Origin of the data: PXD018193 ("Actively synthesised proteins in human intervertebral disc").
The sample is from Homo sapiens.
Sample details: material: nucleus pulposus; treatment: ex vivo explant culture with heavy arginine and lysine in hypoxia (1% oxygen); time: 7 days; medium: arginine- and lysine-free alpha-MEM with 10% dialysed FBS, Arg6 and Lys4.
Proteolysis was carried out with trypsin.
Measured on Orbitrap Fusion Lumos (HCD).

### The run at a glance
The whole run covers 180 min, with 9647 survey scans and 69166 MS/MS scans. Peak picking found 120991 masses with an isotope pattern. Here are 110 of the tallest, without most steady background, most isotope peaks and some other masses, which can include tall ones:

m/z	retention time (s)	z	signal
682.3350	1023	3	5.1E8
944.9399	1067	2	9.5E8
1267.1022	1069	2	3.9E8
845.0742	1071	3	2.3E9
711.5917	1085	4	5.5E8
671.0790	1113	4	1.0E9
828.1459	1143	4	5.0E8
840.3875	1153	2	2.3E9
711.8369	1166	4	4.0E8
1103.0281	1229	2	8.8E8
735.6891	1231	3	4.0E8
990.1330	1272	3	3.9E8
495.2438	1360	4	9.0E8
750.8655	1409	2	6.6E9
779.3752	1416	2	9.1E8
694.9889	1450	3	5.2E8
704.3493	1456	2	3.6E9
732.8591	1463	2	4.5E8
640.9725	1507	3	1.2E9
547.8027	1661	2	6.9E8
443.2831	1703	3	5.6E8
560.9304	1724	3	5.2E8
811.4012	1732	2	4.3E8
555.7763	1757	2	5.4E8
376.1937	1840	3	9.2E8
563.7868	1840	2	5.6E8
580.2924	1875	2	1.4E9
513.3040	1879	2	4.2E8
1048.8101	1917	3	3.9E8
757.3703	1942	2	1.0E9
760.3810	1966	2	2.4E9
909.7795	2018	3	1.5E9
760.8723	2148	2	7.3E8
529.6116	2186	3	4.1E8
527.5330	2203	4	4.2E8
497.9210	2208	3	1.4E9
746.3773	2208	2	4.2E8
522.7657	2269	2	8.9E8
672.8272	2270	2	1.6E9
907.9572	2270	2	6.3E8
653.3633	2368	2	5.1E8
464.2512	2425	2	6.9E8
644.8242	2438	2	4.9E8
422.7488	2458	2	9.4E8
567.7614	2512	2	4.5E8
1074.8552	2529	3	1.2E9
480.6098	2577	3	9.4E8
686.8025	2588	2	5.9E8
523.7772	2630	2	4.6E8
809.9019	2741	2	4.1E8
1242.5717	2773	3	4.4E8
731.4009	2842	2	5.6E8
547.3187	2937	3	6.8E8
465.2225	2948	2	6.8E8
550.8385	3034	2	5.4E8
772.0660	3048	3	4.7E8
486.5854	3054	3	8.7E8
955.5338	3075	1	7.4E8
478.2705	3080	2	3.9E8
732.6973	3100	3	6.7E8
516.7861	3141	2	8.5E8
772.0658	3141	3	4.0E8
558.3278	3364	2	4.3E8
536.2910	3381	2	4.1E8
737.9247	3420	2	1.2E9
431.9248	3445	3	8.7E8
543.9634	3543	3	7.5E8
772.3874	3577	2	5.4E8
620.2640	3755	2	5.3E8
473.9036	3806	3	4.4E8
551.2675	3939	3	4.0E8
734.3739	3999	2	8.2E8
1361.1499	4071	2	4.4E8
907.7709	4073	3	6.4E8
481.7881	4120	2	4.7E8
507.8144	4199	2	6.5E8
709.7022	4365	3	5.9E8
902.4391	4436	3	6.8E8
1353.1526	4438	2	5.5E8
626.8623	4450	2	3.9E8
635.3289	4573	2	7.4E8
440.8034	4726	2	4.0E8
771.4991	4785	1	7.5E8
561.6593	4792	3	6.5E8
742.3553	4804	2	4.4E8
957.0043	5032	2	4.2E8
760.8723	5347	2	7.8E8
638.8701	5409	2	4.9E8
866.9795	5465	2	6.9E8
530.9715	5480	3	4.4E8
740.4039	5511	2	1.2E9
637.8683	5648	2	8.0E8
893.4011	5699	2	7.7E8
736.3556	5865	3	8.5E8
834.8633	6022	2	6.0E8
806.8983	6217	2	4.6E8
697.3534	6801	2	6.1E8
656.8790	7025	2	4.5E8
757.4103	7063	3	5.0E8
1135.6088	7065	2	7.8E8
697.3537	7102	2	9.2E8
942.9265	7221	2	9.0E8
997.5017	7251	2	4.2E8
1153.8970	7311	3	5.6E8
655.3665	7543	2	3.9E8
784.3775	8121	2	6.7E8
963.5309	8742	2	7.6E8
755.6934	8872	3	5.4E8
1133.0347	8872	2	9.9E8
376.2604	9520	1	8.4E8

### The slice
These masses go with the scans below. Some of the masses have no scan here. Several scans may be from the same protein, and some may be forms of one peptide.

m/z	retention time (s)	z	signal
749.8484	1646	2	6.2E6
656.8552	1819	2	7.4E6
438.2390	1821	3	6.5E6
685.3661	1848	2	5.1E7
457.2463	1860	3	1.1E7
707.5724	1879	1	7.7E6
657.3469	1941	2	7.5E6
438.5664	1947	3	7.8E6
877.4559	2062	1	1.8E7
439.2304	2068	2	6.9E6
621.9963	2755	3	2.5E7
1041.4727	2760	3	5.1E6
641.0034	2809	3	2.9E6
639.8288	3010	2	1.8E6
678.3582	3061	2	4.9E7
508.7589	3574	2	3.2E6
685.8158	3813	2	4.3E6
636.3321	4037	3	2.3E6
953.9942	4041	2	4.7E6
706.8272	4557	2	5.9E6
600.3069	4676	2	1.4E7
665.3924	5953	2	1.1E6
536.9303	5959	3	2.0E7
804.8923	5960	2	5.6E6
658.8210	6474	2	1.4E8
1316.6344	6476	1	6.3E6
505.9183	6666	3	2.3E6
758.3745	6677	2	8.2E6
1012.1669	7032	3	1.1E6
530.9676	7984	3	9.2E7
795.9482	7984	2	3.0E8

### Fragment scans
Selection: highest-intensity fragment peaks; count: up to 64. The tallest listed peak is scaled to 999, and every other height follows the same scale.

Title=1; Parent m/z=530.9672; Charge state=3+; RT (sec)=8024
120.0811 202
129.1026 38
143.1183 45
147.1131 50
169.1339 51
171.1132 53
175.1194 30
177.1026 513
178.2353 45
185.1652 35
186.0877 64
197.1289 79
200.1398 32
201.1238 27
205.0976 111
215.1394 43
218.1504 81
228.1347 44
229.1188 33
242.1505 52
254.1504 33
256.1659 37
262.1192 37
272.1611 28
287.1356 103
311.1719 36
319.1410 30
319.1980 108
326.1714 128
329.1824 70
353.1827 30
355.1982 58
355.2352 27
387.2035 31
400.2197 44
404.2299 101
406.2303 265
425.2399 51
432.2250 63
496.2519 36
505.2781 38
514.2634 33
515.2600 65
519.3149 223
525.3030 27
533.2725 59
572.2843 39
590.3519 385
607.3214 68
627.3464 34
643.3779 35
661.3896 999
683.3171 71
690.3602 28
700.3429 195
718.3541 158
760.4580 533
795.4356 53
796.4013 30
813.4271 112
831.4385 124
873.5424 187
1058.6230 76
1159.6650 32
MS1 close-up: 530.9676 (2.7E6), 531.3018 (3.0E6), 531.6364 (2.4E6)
Candidate: GFGGLTGQIVAALSTAK
Certainty: 0.99
Source protein: Proteoglycan 4 (PRG4, Q92954)
Fragment matches: 147.1131 y1 | 218.1504 y2 | 319.1980 y3 | 406.2303 y4 | 519.3149 y5 | 590.3519 y6 | 661.3896 y7 | 760.4580 y8 | 873.5424 y9 | 1058.6230 y11 | 1159.6650 y12 | 205.0976 b2 | 262.1192 b3 | 319.1410 b4 | 432.2250 b5 | 533.2725 b6 | 718.3541 b8 | 831.4385 b9 | 129.1026 y1-H2O | 200.1398 y2-H2O | 201.1238 y2-NH3 | 643.3779 y7-H2O | 515.2600 b6-H2O | 572.2843 b7-H2O | 700.3429 b8-H2O | 813.4271 b9-H2O | 177.1026 a2 | 404.2299 a5 | 505.2781 a6 | 690.3602 a8 | 143.1183 int(GL-CO) | 171.1132 int(GL) | 186.0877 int(GQ) | 197.1289 int(LT-H2O) | 215.1394 int(LT) | 228.1347 int(GGL) | 242.1505 int(QI) | 254.1504 int(GLT-H2O) | 256.1659 int(AAL) | 272.1611 int(GLT) | 287.1356 int(TGQ) | 329.1824 int(GGLT) | 355.2352 int(IVAA) | 400.2197 int(LTGQ) | 120.0811 immonium F

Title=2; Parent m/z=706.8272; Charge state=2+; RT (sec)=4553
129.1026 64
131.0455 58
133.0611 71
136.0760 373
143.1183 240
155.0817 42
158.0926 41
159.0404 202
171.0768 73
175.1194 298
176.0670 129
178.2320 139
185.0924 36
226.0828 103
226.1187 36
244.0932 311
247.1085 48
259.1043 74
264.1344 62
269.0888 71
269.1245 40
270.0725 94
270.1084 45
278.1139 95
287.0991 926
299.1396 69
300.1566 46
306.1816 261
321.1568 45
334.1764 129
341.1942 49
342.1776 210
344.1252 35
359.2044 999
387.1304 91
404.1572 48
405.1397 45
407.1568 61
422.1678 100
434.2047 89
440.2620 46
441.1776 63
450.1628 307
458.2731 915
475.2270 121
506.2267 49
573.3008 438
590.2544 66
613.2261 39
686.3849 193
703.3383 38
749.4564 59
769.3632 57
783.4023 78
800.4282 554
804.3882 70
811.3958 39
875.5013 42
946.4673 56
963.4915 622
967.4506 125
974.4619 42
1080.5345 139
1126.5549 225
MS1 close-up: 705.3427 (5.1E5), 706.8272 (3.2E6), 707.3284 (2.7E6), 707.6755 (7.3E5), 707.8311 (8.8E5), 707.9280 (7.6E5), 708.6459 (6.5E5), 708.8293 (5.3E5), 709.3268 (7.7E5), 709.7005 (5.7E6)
Candidate: [Carbamyl]-DQYYNIDVPSR
Certainty: 0.90
Source protein: Proteoglycan 4 (PRG4, Q92954)
Fragment matches: 175.1194 y1 | 359.2044 y3 | 458.2731 y4 | 573.3008 y5 | 686.3849 y6 | 800.4282 y7 | 963.4915 y8 | 1126.5549 y9 | 159.0404 b1 | 287.0991 b2 | 450.1628 b3 | 613.2261 b4 | 158.0926 y1-NH3 | 341.1942 y3-H2O | 342.1776 y3-NH3 | 440.2620 y4-H2O | 783.4023 y7-NH3 | 946.4673 y8-NH3 | 269.0888 b2-H2O | 270.0725 b2-NH3 | 131.0455 a1 | 259.1043 a2 | 422.1678 a3 | 185.0924 int(PS) | 278.1139 int(YN) | 441.1776 int(YYN) | 506.2267 int(YNID) | 136.0760 immonium Y

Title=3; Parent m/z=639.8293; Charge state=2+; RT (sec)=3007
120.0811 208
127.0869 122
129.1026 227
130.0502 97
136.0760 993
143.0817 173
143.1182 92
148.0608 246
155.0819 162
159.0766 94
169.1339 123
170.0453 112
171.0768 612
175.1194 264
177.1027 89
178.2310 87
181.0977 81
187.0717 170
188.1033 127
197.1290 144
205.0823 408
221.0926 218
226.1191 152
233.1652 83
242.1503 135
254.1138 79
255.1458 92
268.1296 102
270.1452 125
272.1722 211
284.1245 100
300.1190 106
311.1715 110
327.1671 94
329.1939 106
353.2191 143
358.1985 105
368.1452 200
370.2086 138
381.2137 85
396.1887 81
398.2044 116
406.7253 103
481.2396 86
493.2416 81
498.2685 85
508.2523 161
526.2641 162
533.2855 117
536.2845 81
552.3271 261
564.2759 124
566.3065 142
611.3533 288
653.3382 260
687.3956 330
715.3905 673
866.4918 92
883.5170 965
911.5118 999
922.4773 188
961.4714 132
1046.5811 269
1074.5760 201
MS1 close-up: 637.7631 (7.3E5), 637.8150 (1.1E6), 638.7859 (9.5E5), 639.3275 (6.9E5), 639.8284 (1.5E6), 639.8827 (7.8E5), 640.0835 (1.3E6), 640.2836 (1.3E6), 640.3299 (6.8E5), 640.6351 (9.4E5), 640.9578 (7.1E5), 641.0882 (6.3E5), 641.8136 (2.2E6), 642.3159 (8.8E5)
Candidate: RPALNYPVYGE
Certainty: 0.99
Source protein: Proteoglycan 4 (PRG4, Q92954)
Fragment matches: 148.0608 y1 | 205.0823 y2 | 368.1452 y3 | 552.3271 b5 | 715.3905 b6 | 358.1985 b6++ | 406.7253 b7++ | 911.5118 b8 | 1074.5760 b9 | 566.3065 b10++ | 130.0502 y1-H2O | 187.0717 y2-H2O | 687.3956 a6 | 883.5170 a8 | 1046.5811 a9 | 136.0760 immonium Y

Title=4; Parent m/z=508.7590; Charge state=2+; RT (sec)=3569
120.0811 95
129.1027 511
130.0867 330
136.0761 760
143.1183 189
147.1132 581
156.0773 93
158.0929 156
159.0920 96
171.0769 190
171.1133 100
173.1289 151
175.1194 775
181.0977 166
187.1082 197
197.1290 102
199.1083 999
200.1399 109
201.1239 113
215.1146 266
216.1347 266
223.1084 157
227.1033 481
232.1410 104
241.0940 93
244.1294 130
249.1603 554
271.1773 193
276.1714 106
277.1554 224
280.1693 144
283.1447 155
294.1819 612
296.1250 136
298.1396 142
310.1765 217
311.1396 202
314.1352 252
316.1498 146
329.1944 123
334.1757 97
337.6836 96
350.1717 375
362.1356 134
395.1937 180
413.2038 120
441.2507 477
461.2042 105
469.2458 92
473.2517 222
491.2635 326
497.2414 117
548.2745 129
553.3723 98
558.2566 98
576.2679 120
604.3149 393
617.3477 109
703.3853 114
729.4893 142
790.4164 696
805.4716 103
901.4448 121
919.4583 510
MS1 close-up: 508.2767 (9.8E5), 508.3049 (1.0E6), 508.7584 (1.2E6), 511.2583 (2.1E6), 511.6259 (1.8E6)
Candidate: PESVYFFK
Certainty: 0.99
Source protein: Proteoglycan 4 (PRG4, Q92954)
Fragment matches: 147.1132 y1 | 294.1819 y2 | 441.2507 y3 | 604.3149 y4 | 703.3853 y5 | 790.4164 y6 | 919.4583 y7 | 227.1033 b2 | 314.1352 b3 | 413.2038 b4 | 576.2679 b5 | 129.1027 y1-H2O | 130.0867 y1-NH3 | 276.1714 y2-H2O | 277.1554 y2-NH3 | 901.4448 y7-H2O | 296.1250 b3-H2O | 395.1937 b4-H2O | 558.2566 b5-H2O | 199.1083 a2 | 548.2745 a5 | 187.1082 int(SV) | 283.1447 int(YF-CO) | 298.1396 int(ESV-H2O) | 311.1396 int(YF) | 316.1498 int(ESV) | 350.1717 int(SVY) | 497.2414 int(SVYF) | 120.0811 immonium F | 136.0761 immonium Y

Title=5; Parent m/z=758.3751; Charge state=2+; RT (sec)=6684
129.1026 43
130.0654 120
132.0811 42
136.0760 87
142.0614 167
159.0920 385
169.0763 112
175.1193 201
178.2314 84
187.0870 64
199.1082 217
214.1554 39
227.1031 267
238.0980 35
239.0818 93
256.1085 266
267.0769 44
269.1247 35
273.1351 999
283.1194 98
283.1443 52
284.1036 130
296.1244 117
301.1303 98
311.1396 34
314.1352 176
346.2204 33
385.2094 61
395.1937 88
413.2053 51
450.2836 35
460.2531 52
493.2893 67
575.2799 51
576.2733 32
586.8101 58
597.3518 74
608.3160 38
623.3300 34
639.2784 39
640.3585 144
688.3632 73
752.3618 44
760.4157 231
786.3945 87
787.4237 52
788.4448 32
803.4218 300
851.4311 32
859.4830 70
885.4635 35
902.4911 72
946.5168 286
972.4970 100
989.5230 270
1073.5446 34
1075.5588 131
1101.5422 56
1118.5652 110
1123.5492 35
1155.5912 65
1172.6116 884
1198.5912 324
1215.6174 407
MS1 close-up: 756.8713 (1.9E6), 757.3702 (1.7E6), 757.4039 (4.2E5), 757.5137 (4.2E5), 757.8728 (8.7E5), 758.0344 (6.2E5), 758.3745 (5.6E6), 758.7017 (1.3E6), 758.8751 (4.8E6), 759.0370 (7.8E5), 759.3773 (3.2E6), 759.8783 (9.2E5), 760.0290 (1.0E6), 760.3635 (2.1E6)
Candidate: NWPESVYFFK[Carbamyl]R
Certainty: 0.90
Source protein: Proteoglycan 4 (PRG4, Q92954)
Fragment matches: 175.1193 y1 | 346.2204 y2 | 493.2893 y3 | 640.3585 y4 | 803.4218 y5 | 902.4911 y6 | 989.5230 y7 | 1118.5652 y8 | 1215.6174 y9 | 608.3160 y9++ | 301.1303 b2 | 623.3300 y4-NH3 | 786.3945 y5-NH3 | 885.4635 y6-NH3 | 972.4970 y7-NH3 | 1101.5422 y8-NH3 | 1198.5912 y9-NH3 | 283.1194 b2-H2O | 284.1036 b2-NH3 | 273.1351 a2 | 199.1082 int(PE-CO) | 227.1031 int(PE) | 283.1443 int(YF-CO) | 296.1244 int(PES-H2O) | 311.1396 int(YF) | 314.1352 int(PES) | 413.2053 int(PESV) | 136.0760 immonium Y | 159.0920 immonium W

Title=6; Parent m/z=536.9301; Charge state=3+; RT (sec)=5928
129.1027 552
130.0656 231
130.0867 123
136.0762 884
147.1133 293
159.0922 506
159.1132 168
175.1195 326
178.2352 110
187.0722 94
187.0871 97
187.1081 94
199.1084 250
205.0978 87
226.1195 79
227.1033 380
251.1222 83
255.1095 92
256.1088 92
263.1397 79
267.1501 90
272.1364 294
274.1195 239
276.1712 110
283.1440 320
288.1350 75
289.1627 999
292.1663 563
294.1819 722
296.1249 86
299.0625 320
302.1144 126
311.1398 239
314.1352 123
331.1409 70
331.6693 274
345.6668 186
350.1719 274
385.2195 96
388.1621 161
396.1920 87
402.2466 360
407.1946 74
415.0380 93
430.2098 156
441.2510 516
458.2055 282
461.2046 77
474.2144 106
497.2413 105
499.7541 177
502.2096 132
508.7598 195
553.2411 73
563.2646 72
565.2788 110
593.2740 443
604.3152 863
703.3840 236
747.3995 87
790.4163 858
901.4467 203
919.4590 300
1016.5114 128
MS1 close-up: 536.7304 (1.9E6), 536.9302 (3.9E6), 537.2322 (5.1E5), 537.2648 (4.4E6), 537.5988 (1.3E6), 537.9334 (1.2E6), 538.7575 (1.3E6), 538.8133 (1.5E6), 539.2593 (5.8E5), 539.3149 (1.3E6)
Relative to scan 4, this peptide measures about 592.27 Da heavier. The peaks in common include that scan's y1, y2, y3, y4, y5, y6 and y7.
Candidate: YKN[Deamidated]WPESVYFFK
Certainty: 0.98
Source protein: Proteoglycan 4 (PRG4, Q92954)
Fragment matches: 147.1133 y1 | 294.1819 y2 | 441.2510 y3 | 604.3152 y4 | 703.3840 y5 | 790.4163 y6 | 919.4590 y7 | 1016.5114 y8 | 508.7598 y8++ | 292.1663 b2 | 407.1946 b3 | 593.2740 b4 | 345.6668 b5++ | 129.1027 y1-H2O | 130.0867 y1-NH3 | 276.1712 y2-H2O | 901.4467 y7-H2O | 499.7541 y8-H2O++ | 288.1350 b4-H2O++ | 565.2788 a4 | 159.1132 int(SV-CO) | 187.1081 int(SV) | 199.1084 int(PE-CO) | 227.1033 int(PE) | 263.1397 int(VY) | 274.1195 int(N[Deamidated]W-CO) | 283.1440 int(YF-CO) | 296.1249 int(PES-H2O) | 302.1144 int(N[Deamidated]W) | 311.1398 int(YF) | 314.1352 int(PES) | 350.1719 int(SVY) | 430.2098 int(KN[Deamidated]W) | 458.2055 int(YFF) | 497.2413 int(SVYF) | 136.0762 immonium Y | 159.0922 immonium W

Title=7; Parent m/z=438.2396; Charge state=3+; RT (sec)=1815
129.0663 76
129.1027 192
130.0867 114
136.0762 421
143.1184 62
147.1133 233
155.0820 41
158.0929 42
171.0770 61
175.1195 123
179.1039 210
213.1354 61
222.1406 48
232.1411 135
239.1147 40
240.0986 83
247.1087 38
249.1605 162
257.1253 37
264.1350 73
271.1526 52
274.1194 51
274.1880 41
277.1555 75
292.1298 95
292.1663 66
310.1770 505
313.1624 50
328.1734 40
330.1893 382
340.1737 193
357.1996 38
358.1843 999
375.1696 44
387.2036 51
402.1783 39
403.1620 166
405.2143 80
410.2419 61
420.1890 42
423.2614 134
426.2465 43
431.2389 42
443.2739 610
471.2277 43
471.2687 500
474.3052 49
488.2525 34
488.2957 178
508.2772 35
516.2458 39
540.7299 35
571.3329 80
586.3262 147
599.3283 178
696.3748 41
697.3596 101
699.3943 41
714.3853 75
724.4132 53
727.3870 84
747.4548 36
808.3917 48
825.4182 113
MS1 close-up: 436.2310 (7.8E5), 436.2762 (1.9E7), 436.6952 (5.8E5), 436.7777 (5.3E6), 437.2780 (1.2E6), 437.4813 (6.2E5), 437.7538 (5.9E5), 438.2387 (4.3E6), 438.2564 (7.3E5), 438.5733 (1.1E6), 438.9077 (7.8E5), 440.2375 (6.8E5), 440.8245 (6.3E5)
Candidate: RGGSIQQYIYK
Certainty: 0.99
Source protein: Proteoglycan 4 (PRG4, Q92954)
Fragment matches: 147.1133 y1 | 310.1770 y2 | 423.2614 y3 | 586.3262 y4 | 714.3853 y5 | 271.1526 b3 | 358.1843 b4 | 471.2687 b5 | 599.3283 b6 | 727.3870 b7 | 129.1027 y1-H2O | 130.0867 y1-NH3 | 292.1663 y2-H2O | 697.3596 y5-NH3 | 825.4182 y6-NH3 | 340.1737 b4-H2O | 330.1893 a4 | 443.2739 a5 | 571.3329 a6 | 699.3943 a7 | 249.1605 int(YI-CO) | 257.1253 int(QQ) | 264.1350 int(QY-CO) | 277.1555 int(YI) | 292.1298 int(QY) | 405.2143 int(QYI) | 420.1890 int(QQY) | 136.0762 immonium Y

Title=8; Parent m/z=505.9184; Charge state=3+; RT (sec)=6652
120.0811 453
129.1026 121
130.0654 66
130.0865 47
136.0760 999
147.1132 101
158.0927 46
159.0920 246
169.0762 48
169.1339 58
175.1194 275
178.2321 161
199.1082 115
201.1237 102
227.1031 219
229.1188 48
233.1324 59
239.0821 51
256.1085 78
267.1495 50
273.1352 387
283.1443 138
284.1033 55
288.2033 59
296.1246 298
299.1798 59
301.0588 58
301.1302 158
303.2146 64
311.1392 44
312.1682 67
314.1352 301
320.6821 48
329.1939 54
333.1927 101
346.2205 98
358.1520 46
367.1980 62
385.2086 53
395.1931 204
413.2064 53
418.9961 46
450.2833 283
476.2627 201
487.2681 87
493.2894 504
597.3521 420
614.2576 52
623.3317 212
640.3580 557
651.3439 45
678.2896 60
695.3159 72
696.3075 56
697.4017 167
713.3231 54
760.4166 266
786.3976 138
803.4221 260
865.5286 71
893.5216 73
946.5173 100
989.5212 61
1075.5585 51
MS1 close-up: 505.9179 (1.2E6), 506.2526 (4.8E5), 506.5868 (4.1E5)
The same neutral mass as scan 5, at another charge. Recurring here: that scan's b2, y1, y2, y3, y4, y5 and y7.
Candidate: NWPESVYFFK[Carbamyl]R
Certainty: 0.90
Source protein: Proteoglycan 4 (PRG4, Q92954)
Fragment matches: 175.1194 y1 | 346.2205 y2 | 493.2894 y3 | 640.3580 y4 | 320.6821 y4++ | 803.4221 y5 | 989.5212 y7 | 301.1302 b2 | 614.2576 b5 | 713.3231 b6 | 158.0927 y1-NH3 | 329.1939 y2-NH3 | 476.2627 y3-NH3 | 623.3317 y4-NH3 | 312.1682 y4-NH3++ | 786.3976 y5-NH3 | 284.1033 b2-NH3 | 695.3159 b6-H2O | 273.1352 a2 | 199.1082 int(PE-CO) | 227.1031 int(PE) | 283.1443 int(YF-CO) | 296.1246 int(PES-H2O) | 311.1392 int(YF) | 314.1352 int(PES) | 413.2064 int(PESV) | 120.0811 immonium F | 136.0760 immonium Y | 159.0920 immonium W

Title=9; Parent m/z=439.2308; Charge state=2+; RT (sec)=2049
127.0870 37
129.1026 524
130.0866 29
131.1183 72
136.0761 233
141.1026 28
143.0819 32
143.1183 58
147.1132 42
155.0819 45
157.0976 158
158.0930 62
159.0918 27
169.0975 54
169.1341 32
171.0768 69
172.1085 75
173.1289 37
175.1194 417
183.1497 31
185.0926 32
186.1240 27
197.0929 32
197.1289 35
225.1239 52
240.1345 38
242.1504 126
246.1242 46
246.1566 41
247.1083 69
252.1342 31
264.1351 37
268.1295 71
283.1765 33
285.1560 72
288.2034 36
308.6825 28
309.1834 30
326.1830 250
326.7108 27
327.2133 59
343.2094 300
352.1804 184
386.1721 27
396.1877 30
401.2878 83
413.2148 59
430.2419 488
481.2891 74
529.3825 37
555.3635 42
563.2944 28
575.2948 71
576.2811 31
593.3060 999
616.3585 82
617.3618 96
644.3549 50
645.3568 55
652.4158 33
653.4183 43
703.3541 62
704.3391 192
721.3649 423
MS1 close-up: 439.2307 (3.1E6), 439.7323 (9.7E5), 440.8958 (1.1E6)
Candidate: [Carbamyl]-IQYSPAR
Certainty: 0.90
Source protein: Proteoglycan 4 (PRG4, Q92954)
Fragment matches: 175.1194 y1 | 246.1566 y2 | 343.2094 y3 | 430.2419 y4 | 593.3060 y5 | 721.3649 y6 | 157.0976 b1 | 285.1560 b2 | 158.0930 y1-NH3 | 326.1830 y3-NH3 | 413.2148 y4-NH3 | 575.2948 y5-H2O | 576.2811 y5-NH3 | 704.3391 y6-NH3 | 352.1804 y6-H2O++ | 268.1295 b2-NH3 | 129.1026 a1 | 141.1026 int(PA-CO) | 169.0975 int(PA) | 185.0926 int(SP) | 136.0761 immonium Y

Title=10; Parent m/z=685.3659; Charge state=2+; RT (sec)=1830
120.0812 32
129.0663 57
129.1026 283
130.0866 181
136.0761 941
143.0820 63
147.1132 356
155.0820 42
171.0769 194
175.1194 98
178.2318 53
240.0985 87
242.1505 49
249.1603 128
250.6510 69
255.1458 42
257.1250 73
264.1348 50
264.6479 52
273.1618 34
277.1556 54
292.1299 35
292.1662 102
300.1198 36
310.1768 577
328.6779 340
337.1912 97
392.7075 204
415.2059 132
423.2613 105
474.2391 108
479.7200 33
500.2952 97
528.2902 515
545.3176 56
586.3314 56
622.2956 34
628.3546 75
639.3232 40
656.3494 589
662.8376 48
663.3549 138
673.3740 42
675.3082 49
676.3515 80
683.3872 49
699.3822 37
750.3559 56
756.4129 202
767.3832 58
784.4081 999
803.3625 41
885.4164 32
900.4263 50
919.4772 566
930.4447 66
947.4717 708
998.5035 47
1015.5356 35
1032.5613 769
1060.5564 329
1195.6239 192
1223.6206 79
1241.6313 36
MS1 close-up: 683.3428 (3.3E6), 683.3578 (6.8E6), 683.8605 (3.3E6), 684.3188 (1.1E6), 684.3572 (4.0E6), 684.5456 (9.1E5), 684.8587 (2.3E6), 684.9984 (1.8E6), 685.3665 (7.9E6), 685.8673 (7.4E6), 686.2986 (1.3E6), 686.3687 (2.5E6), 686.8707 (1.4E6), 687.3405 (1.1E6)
Candidate: not identified

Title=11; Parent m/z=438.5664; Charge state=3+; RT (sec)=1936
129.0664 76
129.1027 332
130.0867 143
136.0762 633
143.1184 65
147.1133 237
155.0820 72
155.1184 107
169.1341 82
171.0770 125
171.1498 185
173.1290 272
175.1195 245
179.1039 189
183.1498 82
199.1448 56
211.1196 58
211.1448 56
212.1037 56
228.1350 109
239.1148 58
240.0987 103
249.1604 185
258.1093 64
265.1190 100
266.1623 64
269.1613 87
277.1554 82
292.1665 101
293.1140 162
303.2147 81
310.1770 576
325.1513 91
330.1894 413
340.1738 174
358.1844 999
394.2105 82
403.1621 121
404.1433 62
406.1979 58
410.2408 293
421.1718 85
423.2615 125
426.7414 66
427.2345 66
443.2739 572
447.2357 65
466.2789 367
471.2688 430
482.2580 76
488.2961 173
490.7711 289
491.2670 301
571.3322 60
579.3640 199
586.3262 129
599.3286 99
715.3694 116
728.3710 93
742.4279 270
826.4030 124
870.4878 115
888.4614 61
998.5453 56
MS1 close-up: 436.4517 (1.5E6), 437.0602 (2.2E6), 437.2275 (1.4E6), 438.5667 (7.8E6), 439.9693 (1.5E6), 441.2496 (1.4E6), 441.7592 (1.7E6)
Against scan 7, the neutral mass is about 0.98 Da heavier. The peaks in common include that scan's b4, b5, b6, y1, y2, y3 and y4. Shifted by that mass: scan 7's b7 to 728.3710, y5 to 715.3694.
Candidate: RGGSIQQ[Deamidated]YIYK
Certainty: 0.99
Source protein: Proteoglycan 4 (PRG4, Q92954)
Fragment matches: 147.1133 y1 | 310.1770 y2 | 423.2615 y3 | 586.3262 y4 | 715.3694 y5 | 358.1844 b4 | 471.2688 b5 | 599.3286 b6 | 728.3710 b7 | 129.1027 y1-H2O | 130.0867 y1-NH3 | 292.1665 y2-H2O | 826.4030 y6-NH3 | 340.1738 b4-H2O | 330.1894 a4 | 443.2739 a5 | 571.3322 a6 | 406.1979 int(Q[Deamidated]YI) | 421.1718 int(QQ[Deamidated]Y) | 136.0762 immonium Y

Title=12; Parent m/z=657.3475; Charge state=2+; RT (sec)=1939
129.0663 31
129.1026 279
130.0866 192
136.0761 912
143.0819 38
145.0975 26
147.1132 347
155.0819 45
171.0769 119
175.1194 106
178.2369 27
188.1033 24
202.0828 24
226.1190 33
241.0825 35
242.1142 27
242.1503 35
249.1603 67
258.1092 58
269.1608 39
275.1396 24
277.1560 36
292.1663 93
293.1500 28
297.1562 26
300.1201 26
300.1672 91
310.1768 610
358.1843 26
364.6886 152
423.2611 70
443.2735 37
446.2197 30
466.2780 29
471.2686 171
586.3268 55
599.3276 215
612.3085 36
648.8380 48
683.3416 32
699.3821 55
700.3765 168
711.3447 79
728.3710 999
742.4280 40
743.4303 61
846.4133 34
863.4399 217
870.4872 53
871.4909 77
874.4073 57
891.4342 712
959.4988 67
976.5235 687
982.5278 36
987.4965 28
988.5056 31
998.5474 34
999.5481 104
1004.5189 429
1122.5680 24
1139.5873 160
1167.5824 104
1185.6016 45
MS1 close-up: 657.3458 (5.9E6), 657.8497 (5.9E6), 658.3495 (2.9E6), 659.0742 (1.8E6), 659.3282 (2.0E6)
Same neutral mass as scan 11, in a different charge state and at about the same time. Recurring here: that scan's b4, b5, b6, b7, y1, y2, y3 and y4.
Candidate: RGGSIQQ[Deamidated]YIYK
Certainty: 0.99
Source protein: Proteoglycan 4 (PRG4, Q92954)
Fragment matches: 147.1132 y1 | 310.1768 y2 | 423.2611 y3 | 586.3268 y4 | 358.1843 b4 | 471.2686 b5 | 599.3276 b6 | 300.1672 b6++ | 728.3710 b7 | 364.6886 b7++ | 891.4342 b8 | 446.2197 b8++ | 1004.5189 b9 | 1167.5824 b10 | 129.1026 y1-H2O | 130.0866 y1-NH3 | 292.1663 y2-H2O | 293.1500 y2-NH3 | 711.3447 b7-NH3 | 874.4073 b8-NH3 | 987.4965 b9-NH3 | 443.2735 a5 | 700.3765 a7 | 863.4399 a8 | 976.5235 a9 | 1139.5873 a10 | 648.8380 parent-NH3++ | 202.0828 int(GGS) | 242.1503 int(IQ) | 249.1603 int(YI-CO) | 258.1092 int(QQ[Deamidated]) | 277.1560 int(YI) | 136.0761 immonium Y | 988.5056 b9-NH3 iso1

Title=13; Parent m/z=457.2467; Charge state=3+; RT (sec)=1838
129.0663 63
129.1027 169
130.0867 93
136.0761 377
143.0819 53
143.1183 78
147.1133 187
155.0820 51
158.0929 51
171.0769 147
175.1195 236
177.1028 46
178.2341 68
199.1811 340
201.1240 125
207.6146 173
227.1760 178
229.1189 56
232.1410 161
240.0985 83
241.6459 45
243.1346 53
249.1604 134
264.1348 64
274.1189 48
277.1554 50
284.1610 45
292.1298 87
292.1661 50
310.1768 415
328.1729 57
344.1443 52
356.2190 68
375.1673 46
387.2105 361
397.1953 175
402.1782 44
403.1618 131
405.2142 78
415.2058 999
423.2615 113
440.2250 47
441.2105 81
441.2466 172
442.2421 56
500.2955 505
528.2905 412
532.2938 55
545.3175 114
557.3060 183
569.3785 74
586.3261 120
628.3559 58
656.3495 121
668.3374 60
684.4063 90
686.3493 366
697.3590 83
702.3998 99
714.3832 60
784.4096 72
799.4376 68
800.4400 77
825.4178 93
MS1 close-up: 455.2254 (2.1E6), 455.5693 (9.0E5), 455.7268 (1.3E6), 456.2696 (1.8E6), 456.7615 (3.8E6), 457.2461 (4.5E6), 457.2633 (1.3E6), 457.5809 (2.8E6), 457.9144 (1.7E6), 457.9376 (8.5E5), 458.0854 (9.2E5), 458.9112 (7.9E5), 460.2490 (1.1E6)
Relative to scan 7, this peptide measures about 57.02 Da heavier. The peaks in common include that scan's y1, y2, y3, y4 and y5. Moved by the same mass: that scan's b3 to 328.1729, b4 to 415.2058, b5 to 528.2905, b6 to 656.3495, b7 to 784.4096.
Candidate: [Carbamidomethyl]-RGGSIQQYIYK
Certainty: 0.70
Source protein: Proteoglycan 4 (PRG4, Q92954), if the peptide is right
Fragment matches: 147.1133 y1 | 310.1768 y2 | 423.2615 y3 | 586.3261 y4 | 714.3832 y5 | 328.1729 b3 | 415.2058 b4 | 528.2905 b5 | 656.3495 b6 | 784.4096 b7 | 129.1027 y1-H2O | 130.0867 y1-NH3 | 292.1661 y2-H2O | 697.3590 y5-NH3 | 825.4178 y6-NH3 | 397.1953 b4-H2O | 387.2105 a4 | 500.2955 a5 | 628.3559 a6 | 405.2142 int(QYI) | 136.0761 immonium Y

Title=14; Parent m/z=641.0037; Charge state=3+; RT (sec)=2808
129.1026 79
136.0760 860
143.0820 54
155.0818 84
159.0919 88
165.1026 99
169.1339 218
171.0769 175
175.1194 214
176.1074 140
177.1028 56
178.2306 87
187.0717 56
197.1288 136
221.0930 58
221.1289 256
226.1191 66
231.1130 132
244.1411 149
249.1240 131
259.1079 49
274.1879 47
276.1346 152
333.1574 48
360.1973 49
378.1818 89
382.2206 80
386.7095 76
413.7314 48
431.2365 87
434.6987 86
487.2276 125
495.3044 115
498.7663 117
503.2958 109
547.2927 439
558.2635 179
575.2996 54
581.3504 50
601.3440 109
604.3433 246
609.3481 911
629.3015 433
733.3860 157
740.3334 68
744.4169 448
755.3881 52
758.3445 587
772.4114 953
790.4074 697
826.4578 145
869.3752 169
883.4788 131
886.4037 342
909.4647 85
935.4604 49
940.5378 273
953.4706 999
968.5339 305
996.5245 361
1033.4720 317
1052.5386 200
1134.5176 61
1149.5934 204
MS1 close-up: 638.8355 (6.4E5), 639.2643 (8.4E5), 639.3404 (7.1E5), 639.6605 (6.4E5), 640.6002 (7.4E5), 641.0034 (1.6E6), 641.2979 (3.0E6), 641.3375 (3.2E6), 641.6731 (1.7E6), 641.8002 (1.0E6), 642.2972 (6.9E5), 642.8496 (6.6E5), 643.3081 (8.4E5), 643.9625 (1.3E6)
Candidate: [Carbamidomethyl]-RPALNYPVYGETTQVR
Certainty: 0.65
Source protein: Proteoglycan 4 (PRG4, Q92954), if the peptide is right
Fragment matches: 175.1194 y1 | 274.1879 y2 | 503.2958 y4 | 604.3433 y5 | 733.3860 y6 | 790.4074 y7 | 953.4706 y8 | 1052.5386 y9 | 1149.5934 y10 | 575.2996 y10++ | 382.2206 b3 | 495.3044 b4 | 609.3481 b5 | 772.4114 b6 | 386.7095 b6++ | 968.5339 b8 | 935.4604 y8-H2O | 755.3881 b6-NH3 | 581.3504 a5 | 744.4169 a6 | 940.5378 a8 | 169.1339 int(PV-CO) | 187.0717 int(GE) | 197.1288 int(PV) | 221.0930 int(YG) | 136.0760 immonium Y

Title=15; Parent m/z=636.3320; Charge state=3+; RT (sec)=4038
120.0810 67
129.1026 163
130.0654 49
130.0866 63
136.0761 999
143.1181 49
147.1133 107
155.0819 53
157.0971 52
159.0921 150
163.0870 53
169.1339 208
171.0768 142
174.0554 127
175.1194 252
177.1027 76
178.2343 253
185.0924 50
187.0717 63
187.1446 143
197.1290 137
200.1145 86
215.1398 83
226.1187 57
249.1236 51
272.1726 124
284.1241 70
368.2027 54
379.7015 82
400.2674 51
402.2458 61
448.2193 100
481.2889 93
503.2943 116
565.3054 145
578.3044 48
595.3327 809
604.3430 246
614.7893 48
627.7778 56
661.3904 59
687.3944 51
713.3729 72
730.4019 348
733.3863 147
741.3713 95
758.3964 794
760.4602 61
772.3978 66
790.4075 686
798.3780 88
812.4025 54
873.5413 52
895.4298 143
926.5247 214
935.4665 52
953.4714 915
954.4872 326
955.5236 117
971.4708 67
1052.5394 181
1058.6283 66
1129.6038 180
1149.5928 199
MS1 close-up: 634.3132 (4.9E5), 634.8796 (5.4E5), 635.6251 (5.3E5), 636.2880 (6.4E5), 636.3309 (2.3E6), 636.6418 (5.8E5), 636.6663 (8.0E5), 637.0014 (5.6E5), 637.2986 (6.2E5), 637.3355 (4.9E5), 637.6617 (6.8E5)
Candidate: [Carbamyl]-RPALNYPVYGETTQVR
Certainty: 0.90
Source protein: Proteoglycan 4 (PRG4, Q92954)
Fragment matches: 175.1194 y1 | 402.2458 y3 | 503.2943 y4 | 604.3430 y5 | 733.3863 y6 | 790.4075 y7 | 953.4714 y8 | 1052.5394 y9 | 1149.5928 y10 | 200.1145 b1 | 368.2027 b3 | 481.2889 b4 | 595.3327 b5 | 758.3964 b6 | 379.7015 b6++ | 772.3978 y7-H2O | 935.4665 y8-H2O | 578.3044 b5-NH3 | 741.3713 b6-NH3 | 730.4019 a6 | 169.1339 int(PV-CO) | 187.0717 int(GE) | 197.1290 int(PV) | 136.0761 immonium Y

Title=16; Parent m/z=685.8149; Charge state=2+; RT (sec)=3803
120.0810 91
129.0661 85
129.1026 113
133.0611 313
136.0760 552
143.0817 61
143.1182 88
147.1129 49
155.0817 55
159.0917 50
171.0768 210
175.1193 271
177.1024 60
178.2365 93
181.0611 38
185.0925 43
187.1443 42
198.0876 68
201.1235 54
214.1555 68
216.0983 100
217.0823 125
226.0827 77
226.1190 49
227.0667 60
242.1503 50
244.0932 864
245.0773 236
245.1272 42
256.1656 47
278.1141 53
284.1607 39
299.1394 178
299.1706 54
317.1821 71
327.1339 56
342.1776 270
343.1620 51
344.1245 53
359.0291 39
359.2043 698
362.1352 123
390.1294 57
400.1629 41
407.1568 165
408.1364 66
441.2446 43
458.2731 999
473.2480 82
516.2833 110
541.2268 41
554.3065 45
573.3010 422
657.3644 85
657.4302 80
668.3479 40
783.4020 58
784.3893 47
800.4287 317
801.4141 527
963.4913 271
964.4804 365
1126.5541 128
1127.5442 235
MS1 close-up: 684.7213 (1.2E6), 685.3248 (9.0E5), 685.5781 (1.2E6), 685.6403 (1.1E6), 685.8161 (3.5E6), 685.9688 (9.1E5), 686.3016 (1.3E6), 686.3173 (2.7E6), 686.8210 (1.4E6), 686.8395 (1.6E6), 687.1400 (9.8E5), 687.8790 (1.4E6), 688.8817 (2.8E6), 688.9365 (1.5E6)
Relative to scan 2, the neutral mass is about 42.02 Da lighter. The peaks in common include scan 2's y1, y3, y4 and y5.
Candidate: DQYYN[Deamidated]IDVPSR
Certainty: 0.90
Source protein: Proteoglycan 4 (PRG4, Q92954)
Fragment matches: 175.1193 y1 | 359.2043 y3 | 458.2731 y4 | 573.3010 y5 | 801.4141 y7 | 964.4804 y8 | 1127.5442 y9 | 244.0932 b2 | 407.1568 b3 | 245.1272 y2-NH3 | 342.1776 y3-NH3 | 441.2446 y4-NH3 | 783.4020 y7-H2O | 784.3893 y7-NH3 | 226.0827 b2-H2O | 227.0667 b2-NH3 | 390.1294 b3-NH3 | 216.0983 a2 | 185.0925 int(PS) | 284.1607 int(VPS) | 299.1394 int(YY-CO) | 327.1339 int(YY) | 136.0760 immonium Y

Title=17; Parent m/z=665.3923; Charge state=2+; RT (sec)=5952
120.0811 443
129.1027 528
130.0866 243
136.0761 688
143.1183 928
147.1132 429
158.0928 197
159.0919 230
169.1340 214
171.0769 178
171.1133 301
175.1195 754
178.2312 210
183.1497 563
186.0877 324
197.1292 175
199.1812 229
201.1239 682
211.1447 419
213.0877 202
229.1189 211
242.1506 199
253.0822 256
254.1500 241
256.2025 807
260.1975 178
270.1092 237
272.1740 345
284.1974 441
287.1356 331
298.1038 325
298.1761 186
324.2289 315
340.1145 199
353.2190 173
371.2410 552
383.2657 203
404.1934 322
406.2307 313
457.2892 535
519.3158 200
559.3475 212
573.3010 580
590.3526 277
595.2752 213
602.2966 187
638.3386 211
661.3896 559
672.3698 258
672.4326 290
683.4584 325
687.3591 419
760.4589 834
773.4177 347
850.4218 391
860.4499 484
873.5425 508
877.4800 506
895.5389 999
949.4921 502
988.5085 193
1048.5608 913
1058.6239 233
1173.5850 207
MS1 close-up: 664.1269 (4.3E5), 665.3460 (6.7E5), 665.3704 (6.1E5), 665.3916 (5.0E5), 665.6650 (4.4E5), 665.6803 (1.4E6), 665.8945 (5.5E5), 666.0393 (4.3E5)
Compared with scan 1, this peptide measures about 261.11 Da lighter. The peaks in common include that scan's y1, y4, y5, y6, y7, y8, y9 and y11. Shifted by that mass: scan 1's b5 to 171.1133 (b2 here).
Candidate: GLTGQIVAALSTAK
Certainty: 0.99
Source protein: Proteoglycan 4 (PRG4, Q92954)
Fragment matches: 147.1132 y1 | 406.2307 y4 | 519.3158 y5 | 590.3526 y6 | 661.3896 y7 | 760.4589 y8 | 873.5425 y9 | 1058.6239 y11 | 171.1133 b2 | 129.1027 y1-H2O | 130.0866 y1-NH3 | 201.1239 y2-NH3 | 254.1500 b3-H2O | 143.1183 a2 | 242.1506 int(VAA) | 284.1974 int(IVA) | 287.1356 int(TGQ)

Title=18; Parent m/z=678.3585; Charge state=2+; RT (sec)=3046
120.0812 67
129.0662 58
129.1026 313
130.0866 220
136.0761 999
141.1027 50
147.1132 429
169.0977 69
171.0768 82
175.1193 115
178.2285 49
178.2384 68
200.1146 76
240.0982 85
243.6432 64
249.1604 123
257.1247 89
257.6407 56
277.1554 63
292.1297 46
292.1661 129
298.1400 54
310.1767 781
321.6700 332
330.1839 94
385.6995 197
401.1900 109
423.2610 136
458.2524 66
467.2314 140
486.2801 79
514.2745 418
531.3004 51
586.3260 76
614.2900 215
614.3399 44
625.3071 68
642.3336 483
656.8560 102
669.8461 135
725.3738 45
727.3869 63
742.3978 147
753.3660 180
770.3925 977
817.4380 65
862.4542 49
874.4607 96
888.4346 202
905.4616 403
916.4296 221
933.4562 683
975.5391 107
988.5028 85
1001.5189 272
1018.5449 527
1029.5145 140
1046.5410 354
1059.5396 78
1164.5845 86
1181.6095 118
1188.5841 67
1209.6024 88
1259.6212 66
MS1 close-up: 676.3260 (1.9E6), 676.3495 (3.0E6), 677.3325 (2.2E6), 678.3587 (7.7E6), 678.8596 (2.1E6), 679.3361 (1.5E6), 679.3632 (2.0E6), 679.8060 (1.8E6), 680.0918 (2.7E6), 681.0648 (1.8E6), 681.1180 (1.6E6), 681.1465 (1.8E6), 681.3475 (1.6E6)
Against scan 7, this peptide measures about 43.01 Da heavier. Shared peaks include that scan's y1, y2, y3 and y4. Shifted by that mass: that scan's b4 to 401.1900, b5 to 514.2745, b6 to 642.3336, b7 to 770.3925.
Candidate: [Carbamyl]-RGGSIQQYIYK
Certainty: 0.50
Source protein: Proteoglycan 4 (PRG4, Q92954), if the peptide is right
Fragment matches: 147.1132 y1 | 310.1767 y2 | 423.2610 y3 | 586.3260 y4 | 200.1146 b1 | 401.1900 b4 | 514.2745 b5 | 257.6407 b5++ | 642.3336 b6 | 321.6700 b6++ | 770.3925 b7 | 385.6995 b7++ | 933.4562 b8 | 467.2314 b8++ | 1046.5410 b9 | 1209.6024 b10 | 129.1026 y1-H2O | 130.0866 y1-NH3 | 292.1661 y2-H2O | 625.3071 b6-NH3 | 753.3660 b7-NH3 | 916.4296 b8-NH3 | 1029.5145 b9-NH3 | 486.2801 a5 | 614.3399 a6 | 742.3978 a7 | 905.4616 a8 | 1018.5449 a9 | 1181.6095 a10 | 669.8461 parent-NH3++ | 249.1604 int(YI-CO) | 257.1247 int(QQ) | 277.1554 int(YI) | 292.1297 int(QY) | 136.0761 immonium Y

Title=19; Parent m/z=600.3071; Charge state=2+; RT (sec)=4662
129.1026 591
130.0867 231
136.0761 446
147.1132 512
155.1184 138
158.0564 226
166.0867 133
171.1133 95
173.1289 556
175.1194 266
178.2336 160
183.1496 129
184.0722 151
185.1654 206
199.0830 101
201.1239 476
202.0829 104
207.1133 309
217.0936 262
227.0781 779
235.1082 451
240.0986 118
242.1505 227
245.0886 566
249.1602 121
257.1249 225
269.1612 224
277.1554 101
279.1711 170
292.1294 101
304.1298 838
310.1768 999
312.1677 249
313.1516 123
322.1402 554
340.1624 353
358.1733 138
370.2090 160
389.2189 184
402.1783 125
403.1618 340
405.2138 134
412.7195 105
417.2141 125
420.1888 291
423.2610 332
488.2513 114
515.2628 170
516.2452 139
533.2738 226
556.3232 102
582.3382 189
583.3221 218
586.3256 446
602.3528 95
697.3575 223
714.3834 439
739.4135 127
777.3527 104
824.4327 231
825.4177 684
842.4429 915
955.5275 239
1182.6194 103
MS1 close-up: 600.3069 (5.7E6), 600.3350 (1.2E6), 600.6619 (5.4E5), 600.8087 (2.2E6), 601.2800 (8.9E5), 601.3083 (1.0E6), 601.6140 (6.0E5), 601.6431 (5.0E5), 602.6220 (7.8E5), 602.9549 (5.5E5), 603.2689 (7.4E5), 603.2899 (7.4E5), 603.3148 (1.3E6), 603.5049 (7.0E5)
Relative to scan 7, this peptide measures about 113.10 Da lighter. The peaks in common include scan 7's y1, y2, y3, y4 and y5. Shifted by that mass: that scan's b3 to 158.0564 (b2 here), b4 to 245.0886 (b3 here), b5 to 358.1733 (b4 here).
Candidate: [Carbamyl]-GGSIQQYIYK
Certainty: 0.90
Source protein: Proteoglycan 4 (PRG4, Q92954)
Fragment matches: 147.1132 y1 | 310.1768 y2 | 423.2610 y3 | 586.3256 y4 | 714.3834 y5 | 842.4429 y6 | 955.5275 y7 | 158.0564 b2 | 245.0886 b3 | 358.1733 b4 | 777.3527 b7 | 129.1026 y1-H2O | 130.0867 y1-NH3 | 697.3575 y5-NH3 | 825.4177 y6-NH3 | 227.0781 b3-H2O | 340.1624 b4-H2O | 217.0936 a3 | 173.1289 int(SI-CO) | 201.1239 int(SI) | 242.1505 int(IQ) | 249.1602 int(YI-CO) | 257.1249 int(QQ) | 277.1554 int(YI) | 292.1294 int(QY) | 370.2090 int(IQQ) | 405.2138 int(QYI) | 420.1888 int(QQY) | 533.2738 int(IQQY) | 136.0761 immonium Y

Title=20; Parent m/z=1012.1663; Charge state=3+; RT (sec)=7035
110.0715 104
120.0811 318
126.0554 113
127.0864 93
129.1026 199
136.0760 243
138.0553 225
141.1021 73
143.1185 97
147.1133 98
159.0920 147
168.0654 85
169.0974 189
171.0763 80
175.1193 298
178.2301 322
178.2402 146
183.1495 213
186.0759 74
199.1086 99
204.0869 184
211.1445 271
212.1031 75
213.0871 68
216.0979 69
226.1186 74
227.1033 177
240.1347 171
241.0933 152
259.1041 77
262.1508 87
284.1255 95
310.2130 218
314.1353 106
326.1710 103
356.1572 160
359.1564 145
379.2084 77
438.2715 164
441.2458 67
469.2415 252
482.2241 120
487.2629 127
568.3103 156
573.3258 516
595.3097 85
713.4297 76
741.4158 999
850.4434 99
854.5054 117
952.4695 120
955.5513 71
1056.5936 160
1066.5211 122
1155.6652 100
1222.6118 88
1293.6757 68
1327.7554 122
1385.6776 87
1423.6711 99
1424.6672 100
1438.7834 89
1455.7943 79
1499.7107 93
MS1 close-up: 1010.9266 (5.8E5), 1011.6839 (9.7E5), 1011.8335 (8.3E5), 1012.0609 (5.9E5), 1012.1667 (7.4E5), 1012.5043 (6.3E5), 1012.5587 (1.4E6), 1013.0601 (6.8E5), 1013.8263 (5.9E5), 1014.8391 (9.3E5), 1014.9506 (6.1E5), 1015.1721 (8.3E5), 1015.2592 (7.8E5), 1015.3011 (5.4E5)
Candidate: unknown

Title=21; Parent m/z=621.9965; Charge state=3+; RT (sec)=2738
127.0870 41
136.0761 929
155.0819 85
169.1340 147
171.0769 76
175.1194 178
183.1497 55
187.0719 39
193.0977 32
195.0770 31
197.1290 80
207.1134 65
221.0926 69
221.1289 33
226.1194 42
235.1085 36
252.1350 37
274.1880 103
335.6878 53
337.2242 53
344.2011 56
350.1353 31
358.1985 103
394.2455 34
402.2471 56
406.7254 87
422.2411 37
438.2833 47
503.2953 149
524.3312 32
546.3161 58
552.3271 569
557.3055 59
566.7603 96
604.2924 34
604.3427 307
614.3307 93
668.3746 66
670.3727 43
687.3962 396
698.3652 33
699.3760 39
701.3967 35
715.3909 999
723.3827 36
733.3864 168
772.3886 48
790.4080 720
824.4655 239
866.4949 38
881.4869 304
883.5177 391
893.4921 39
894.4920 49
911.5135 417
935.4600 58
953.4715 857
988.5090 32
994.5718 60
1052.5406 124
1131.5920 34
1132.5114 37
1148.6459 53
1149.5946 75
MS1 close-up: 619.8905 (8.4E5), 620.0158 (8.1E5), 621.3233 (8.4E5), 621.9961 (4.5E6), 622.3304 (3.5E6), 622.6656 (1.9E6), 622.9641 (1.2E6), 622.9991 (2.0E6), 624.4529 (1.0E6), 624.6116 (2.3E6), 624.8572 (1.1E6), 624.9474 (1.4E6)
Compared with scan 15, this peptide measures about 43.01 Da lighter. The peaks in common include scan 15's y3, y4, y5, y6, y7, y8, y9 and y10. Shifted by that mass, divided by the ion's charge: scan 15's b4 to 438.2833, b5 to 552.3271, b6 to 715.3909, b6++ to 358.1985.
Candidate: RPALNYPVYGETTQVR
Certainty: 0.99
Source protein: Proteoglycan 4 (PRG4, Q92954)
Fragment matches: 175.1194 y1 | 274.1880 y2 | 402.2471 y3 | 503.2953 y4 | 604.3427 y5 | 733.3864 y6 | 790.4080 y7 | 953.4715 y8 | 1052.5406 y9 | 1149.5946 y10 | 438.2833 b4 | 552.3271 b5 | 715.3909 b6 | 358.1985 b6++ | 406.7254 b7++ | 911.5135 b8 | 1131.5920 b10 | 935.4600 y8-H2O | 698.3652 b6-NH3 | 894.4920 b8-NH3 | 524.3312 a5 | 687.3962 a6 | 883.5177 a8 | 169.1340 int(PV-CO) | 187.0719 int(GE) | 193.0977 int(YG-CO) | 197.1290 int(PV) | 221.0926 int(YG) | 350.1353 int(YGE) | 136.0761 immonium Y

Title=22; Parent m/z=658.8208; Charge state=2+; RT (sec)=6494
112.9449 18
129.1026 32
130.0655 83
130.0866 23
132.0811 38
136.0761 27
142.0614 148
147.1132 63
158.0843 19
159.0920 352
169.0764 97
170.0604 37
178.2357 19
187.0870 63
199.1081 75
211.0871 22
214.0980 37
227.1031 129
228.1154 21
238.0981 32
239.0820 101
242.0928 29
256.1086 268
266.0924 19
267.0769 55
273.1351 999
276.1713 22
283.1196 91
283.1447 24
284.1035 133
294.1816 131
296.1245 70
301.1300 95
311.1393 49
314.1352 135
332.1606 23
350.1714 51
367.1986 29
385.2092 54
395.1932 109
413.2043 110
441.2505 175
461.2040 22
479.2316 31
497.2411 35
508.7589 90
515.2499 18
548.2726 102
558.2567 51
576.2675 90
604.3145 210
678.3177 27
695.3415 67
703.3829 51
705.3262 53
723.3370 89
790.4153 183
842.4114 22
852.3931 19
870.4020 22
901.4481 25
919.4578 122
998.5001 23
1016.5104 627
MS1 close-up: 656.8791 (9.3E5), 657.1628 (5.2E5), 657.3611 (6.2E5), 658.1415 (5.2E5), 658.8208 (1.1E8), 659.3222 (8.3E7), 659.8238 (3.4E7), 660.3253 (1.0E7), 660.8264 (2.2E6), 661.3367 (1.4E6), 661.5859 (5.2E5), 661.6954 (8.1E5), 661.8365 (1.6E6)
Against scan 4, this peptide measures about 300.12 Da heavier. Recurring here: that scan's y1, y2, y3, y4, y5, y6 and y7.
Candidate: NWPESVYFFK
Certainty: 0.99
Source protein: Proteoglycan 4 (PRG4, Q92954)
Fragment matches: 147.1132 y1 | 294.1816 y2 | 441.2505 y3 | 604.3145 y4 | 703.3829 y5 | 790.4153 y6 | 919.4578 y7 | 1016.5104 y8 | 508.7589 y8++ | 301.1300 b2 | 129.1026 y1-H2O | 130.0866 y1-NH3 | 276.1713 y2-H2O | 901.4481 y7-H2O | 998.5001 y8-H2O | 283.1196 b2-H2O | 284.1035 b2-NH3 | 273.1351 a2 | 199.1081 int(PE-CO) | 227.1031 int(PE) | 283.1447 int(YF-CO) | 296.1245 int(PES-H2O) | 311.1393 int(YF) | 314.1352 int(PES) | 332.1606 int(SVY-H2O) | 350.1714 int(SVY) | 413.2043 int(PESV) | 497.2411 int(SVYF) | 576.2675 int(PESVY) | 723.3370 int(PESVYF) | 136.0761 immonium Y | 159.0920 immonium W

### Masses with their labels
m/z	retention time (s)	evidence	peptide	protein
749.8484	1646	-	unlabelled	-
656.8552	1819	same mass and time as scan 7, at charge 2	RGGSIQQYIYK	PRG4
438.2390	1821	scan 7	RGGSIQQYIYK	PRG4
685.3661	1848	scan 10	unlabelled	-
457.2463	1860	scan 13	[Carbamidomethyl]-RGGSIQQYIYK (uncertain)	PRG4, if the peptide is right
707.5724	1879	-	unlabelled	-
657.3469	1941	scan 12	RGGSIQQ[Deamidated]YIYK	PRG4
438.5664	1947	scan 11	RGGSIQQ[Deamidated]YIYK	PRG4
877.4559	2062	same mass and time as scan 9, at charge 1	[Carbamyl]-IQYSPAR	PRG4
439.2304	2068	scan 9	[Carbamyl]-IQYSPAR	PRG4
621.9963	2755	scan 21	RPALNYPVYGETTQVR	PRG4
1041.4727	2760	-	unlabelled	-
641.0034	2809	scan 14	[Carbamidomethyl]-RPALNYPVYGETTQVR (uncertain)	PRG4, if the peptide is right
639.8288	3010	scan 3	RPALNYPVYGE	PRG4
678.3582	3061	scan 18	[Carbamyl]-RGGSIQQYIYK (uncertain)	PRG4, if the peptide is right
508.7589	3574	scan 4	PESVYFFK	PRG4
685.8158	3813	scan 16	DQYYN[Deamidated]IDVPSR	PRG4
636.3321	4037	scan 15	[Carbamyl]-RPALNYPVYGETTQVR	PRG4
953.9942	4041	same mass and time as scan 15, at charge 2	[Carbamyl]-RPALNYPVYGETTQVR	PRG4
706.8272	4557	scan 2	[Carbamyl]-DQYYNIDVPSR	PRG4
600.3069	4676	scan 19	[Carbamyl]-GGSIQQYIYK	PRG4
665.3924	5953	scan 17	GLTGQIVAALSTAK	PRG4
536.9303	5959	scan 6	YKN[Deamidated]WPESVYFFK	PRG4
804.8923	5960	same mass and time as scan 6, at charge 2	YKN[Deamidated]WPESVYFFK	PRG4
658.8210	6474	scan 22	NWPESVYFFK	PRG4
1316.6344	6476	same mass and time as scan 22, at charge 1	NWPESVYFFK	PRG4
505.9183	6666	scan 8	NWPESVYFFK[Carbamyl]R	PRG4
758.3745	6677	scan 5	NWPESVYFFK[Carbamyl]R	PRG4
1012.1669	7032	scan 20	unlabelled	-
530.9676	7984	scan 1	GFGGLTGQIVAALSTAK	PRG4
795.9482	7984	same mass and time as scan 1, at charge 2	GFGGLTGQIVAALSTAK	PRG4

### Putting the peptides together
- Scans 1, 2, 3, 4, 5, 6, 7, 8, 9, 11, 12, 15, 16, 17, 19, 21 and 22: 12 peptides of Proteoglycan 4 (PRG4, Q92954). These scans cover residues 1235-1274, 1285-1300, 1318-1324 and 1373-1383 of its 1404 residues. Scans 13, 14 and 18 may belong here too.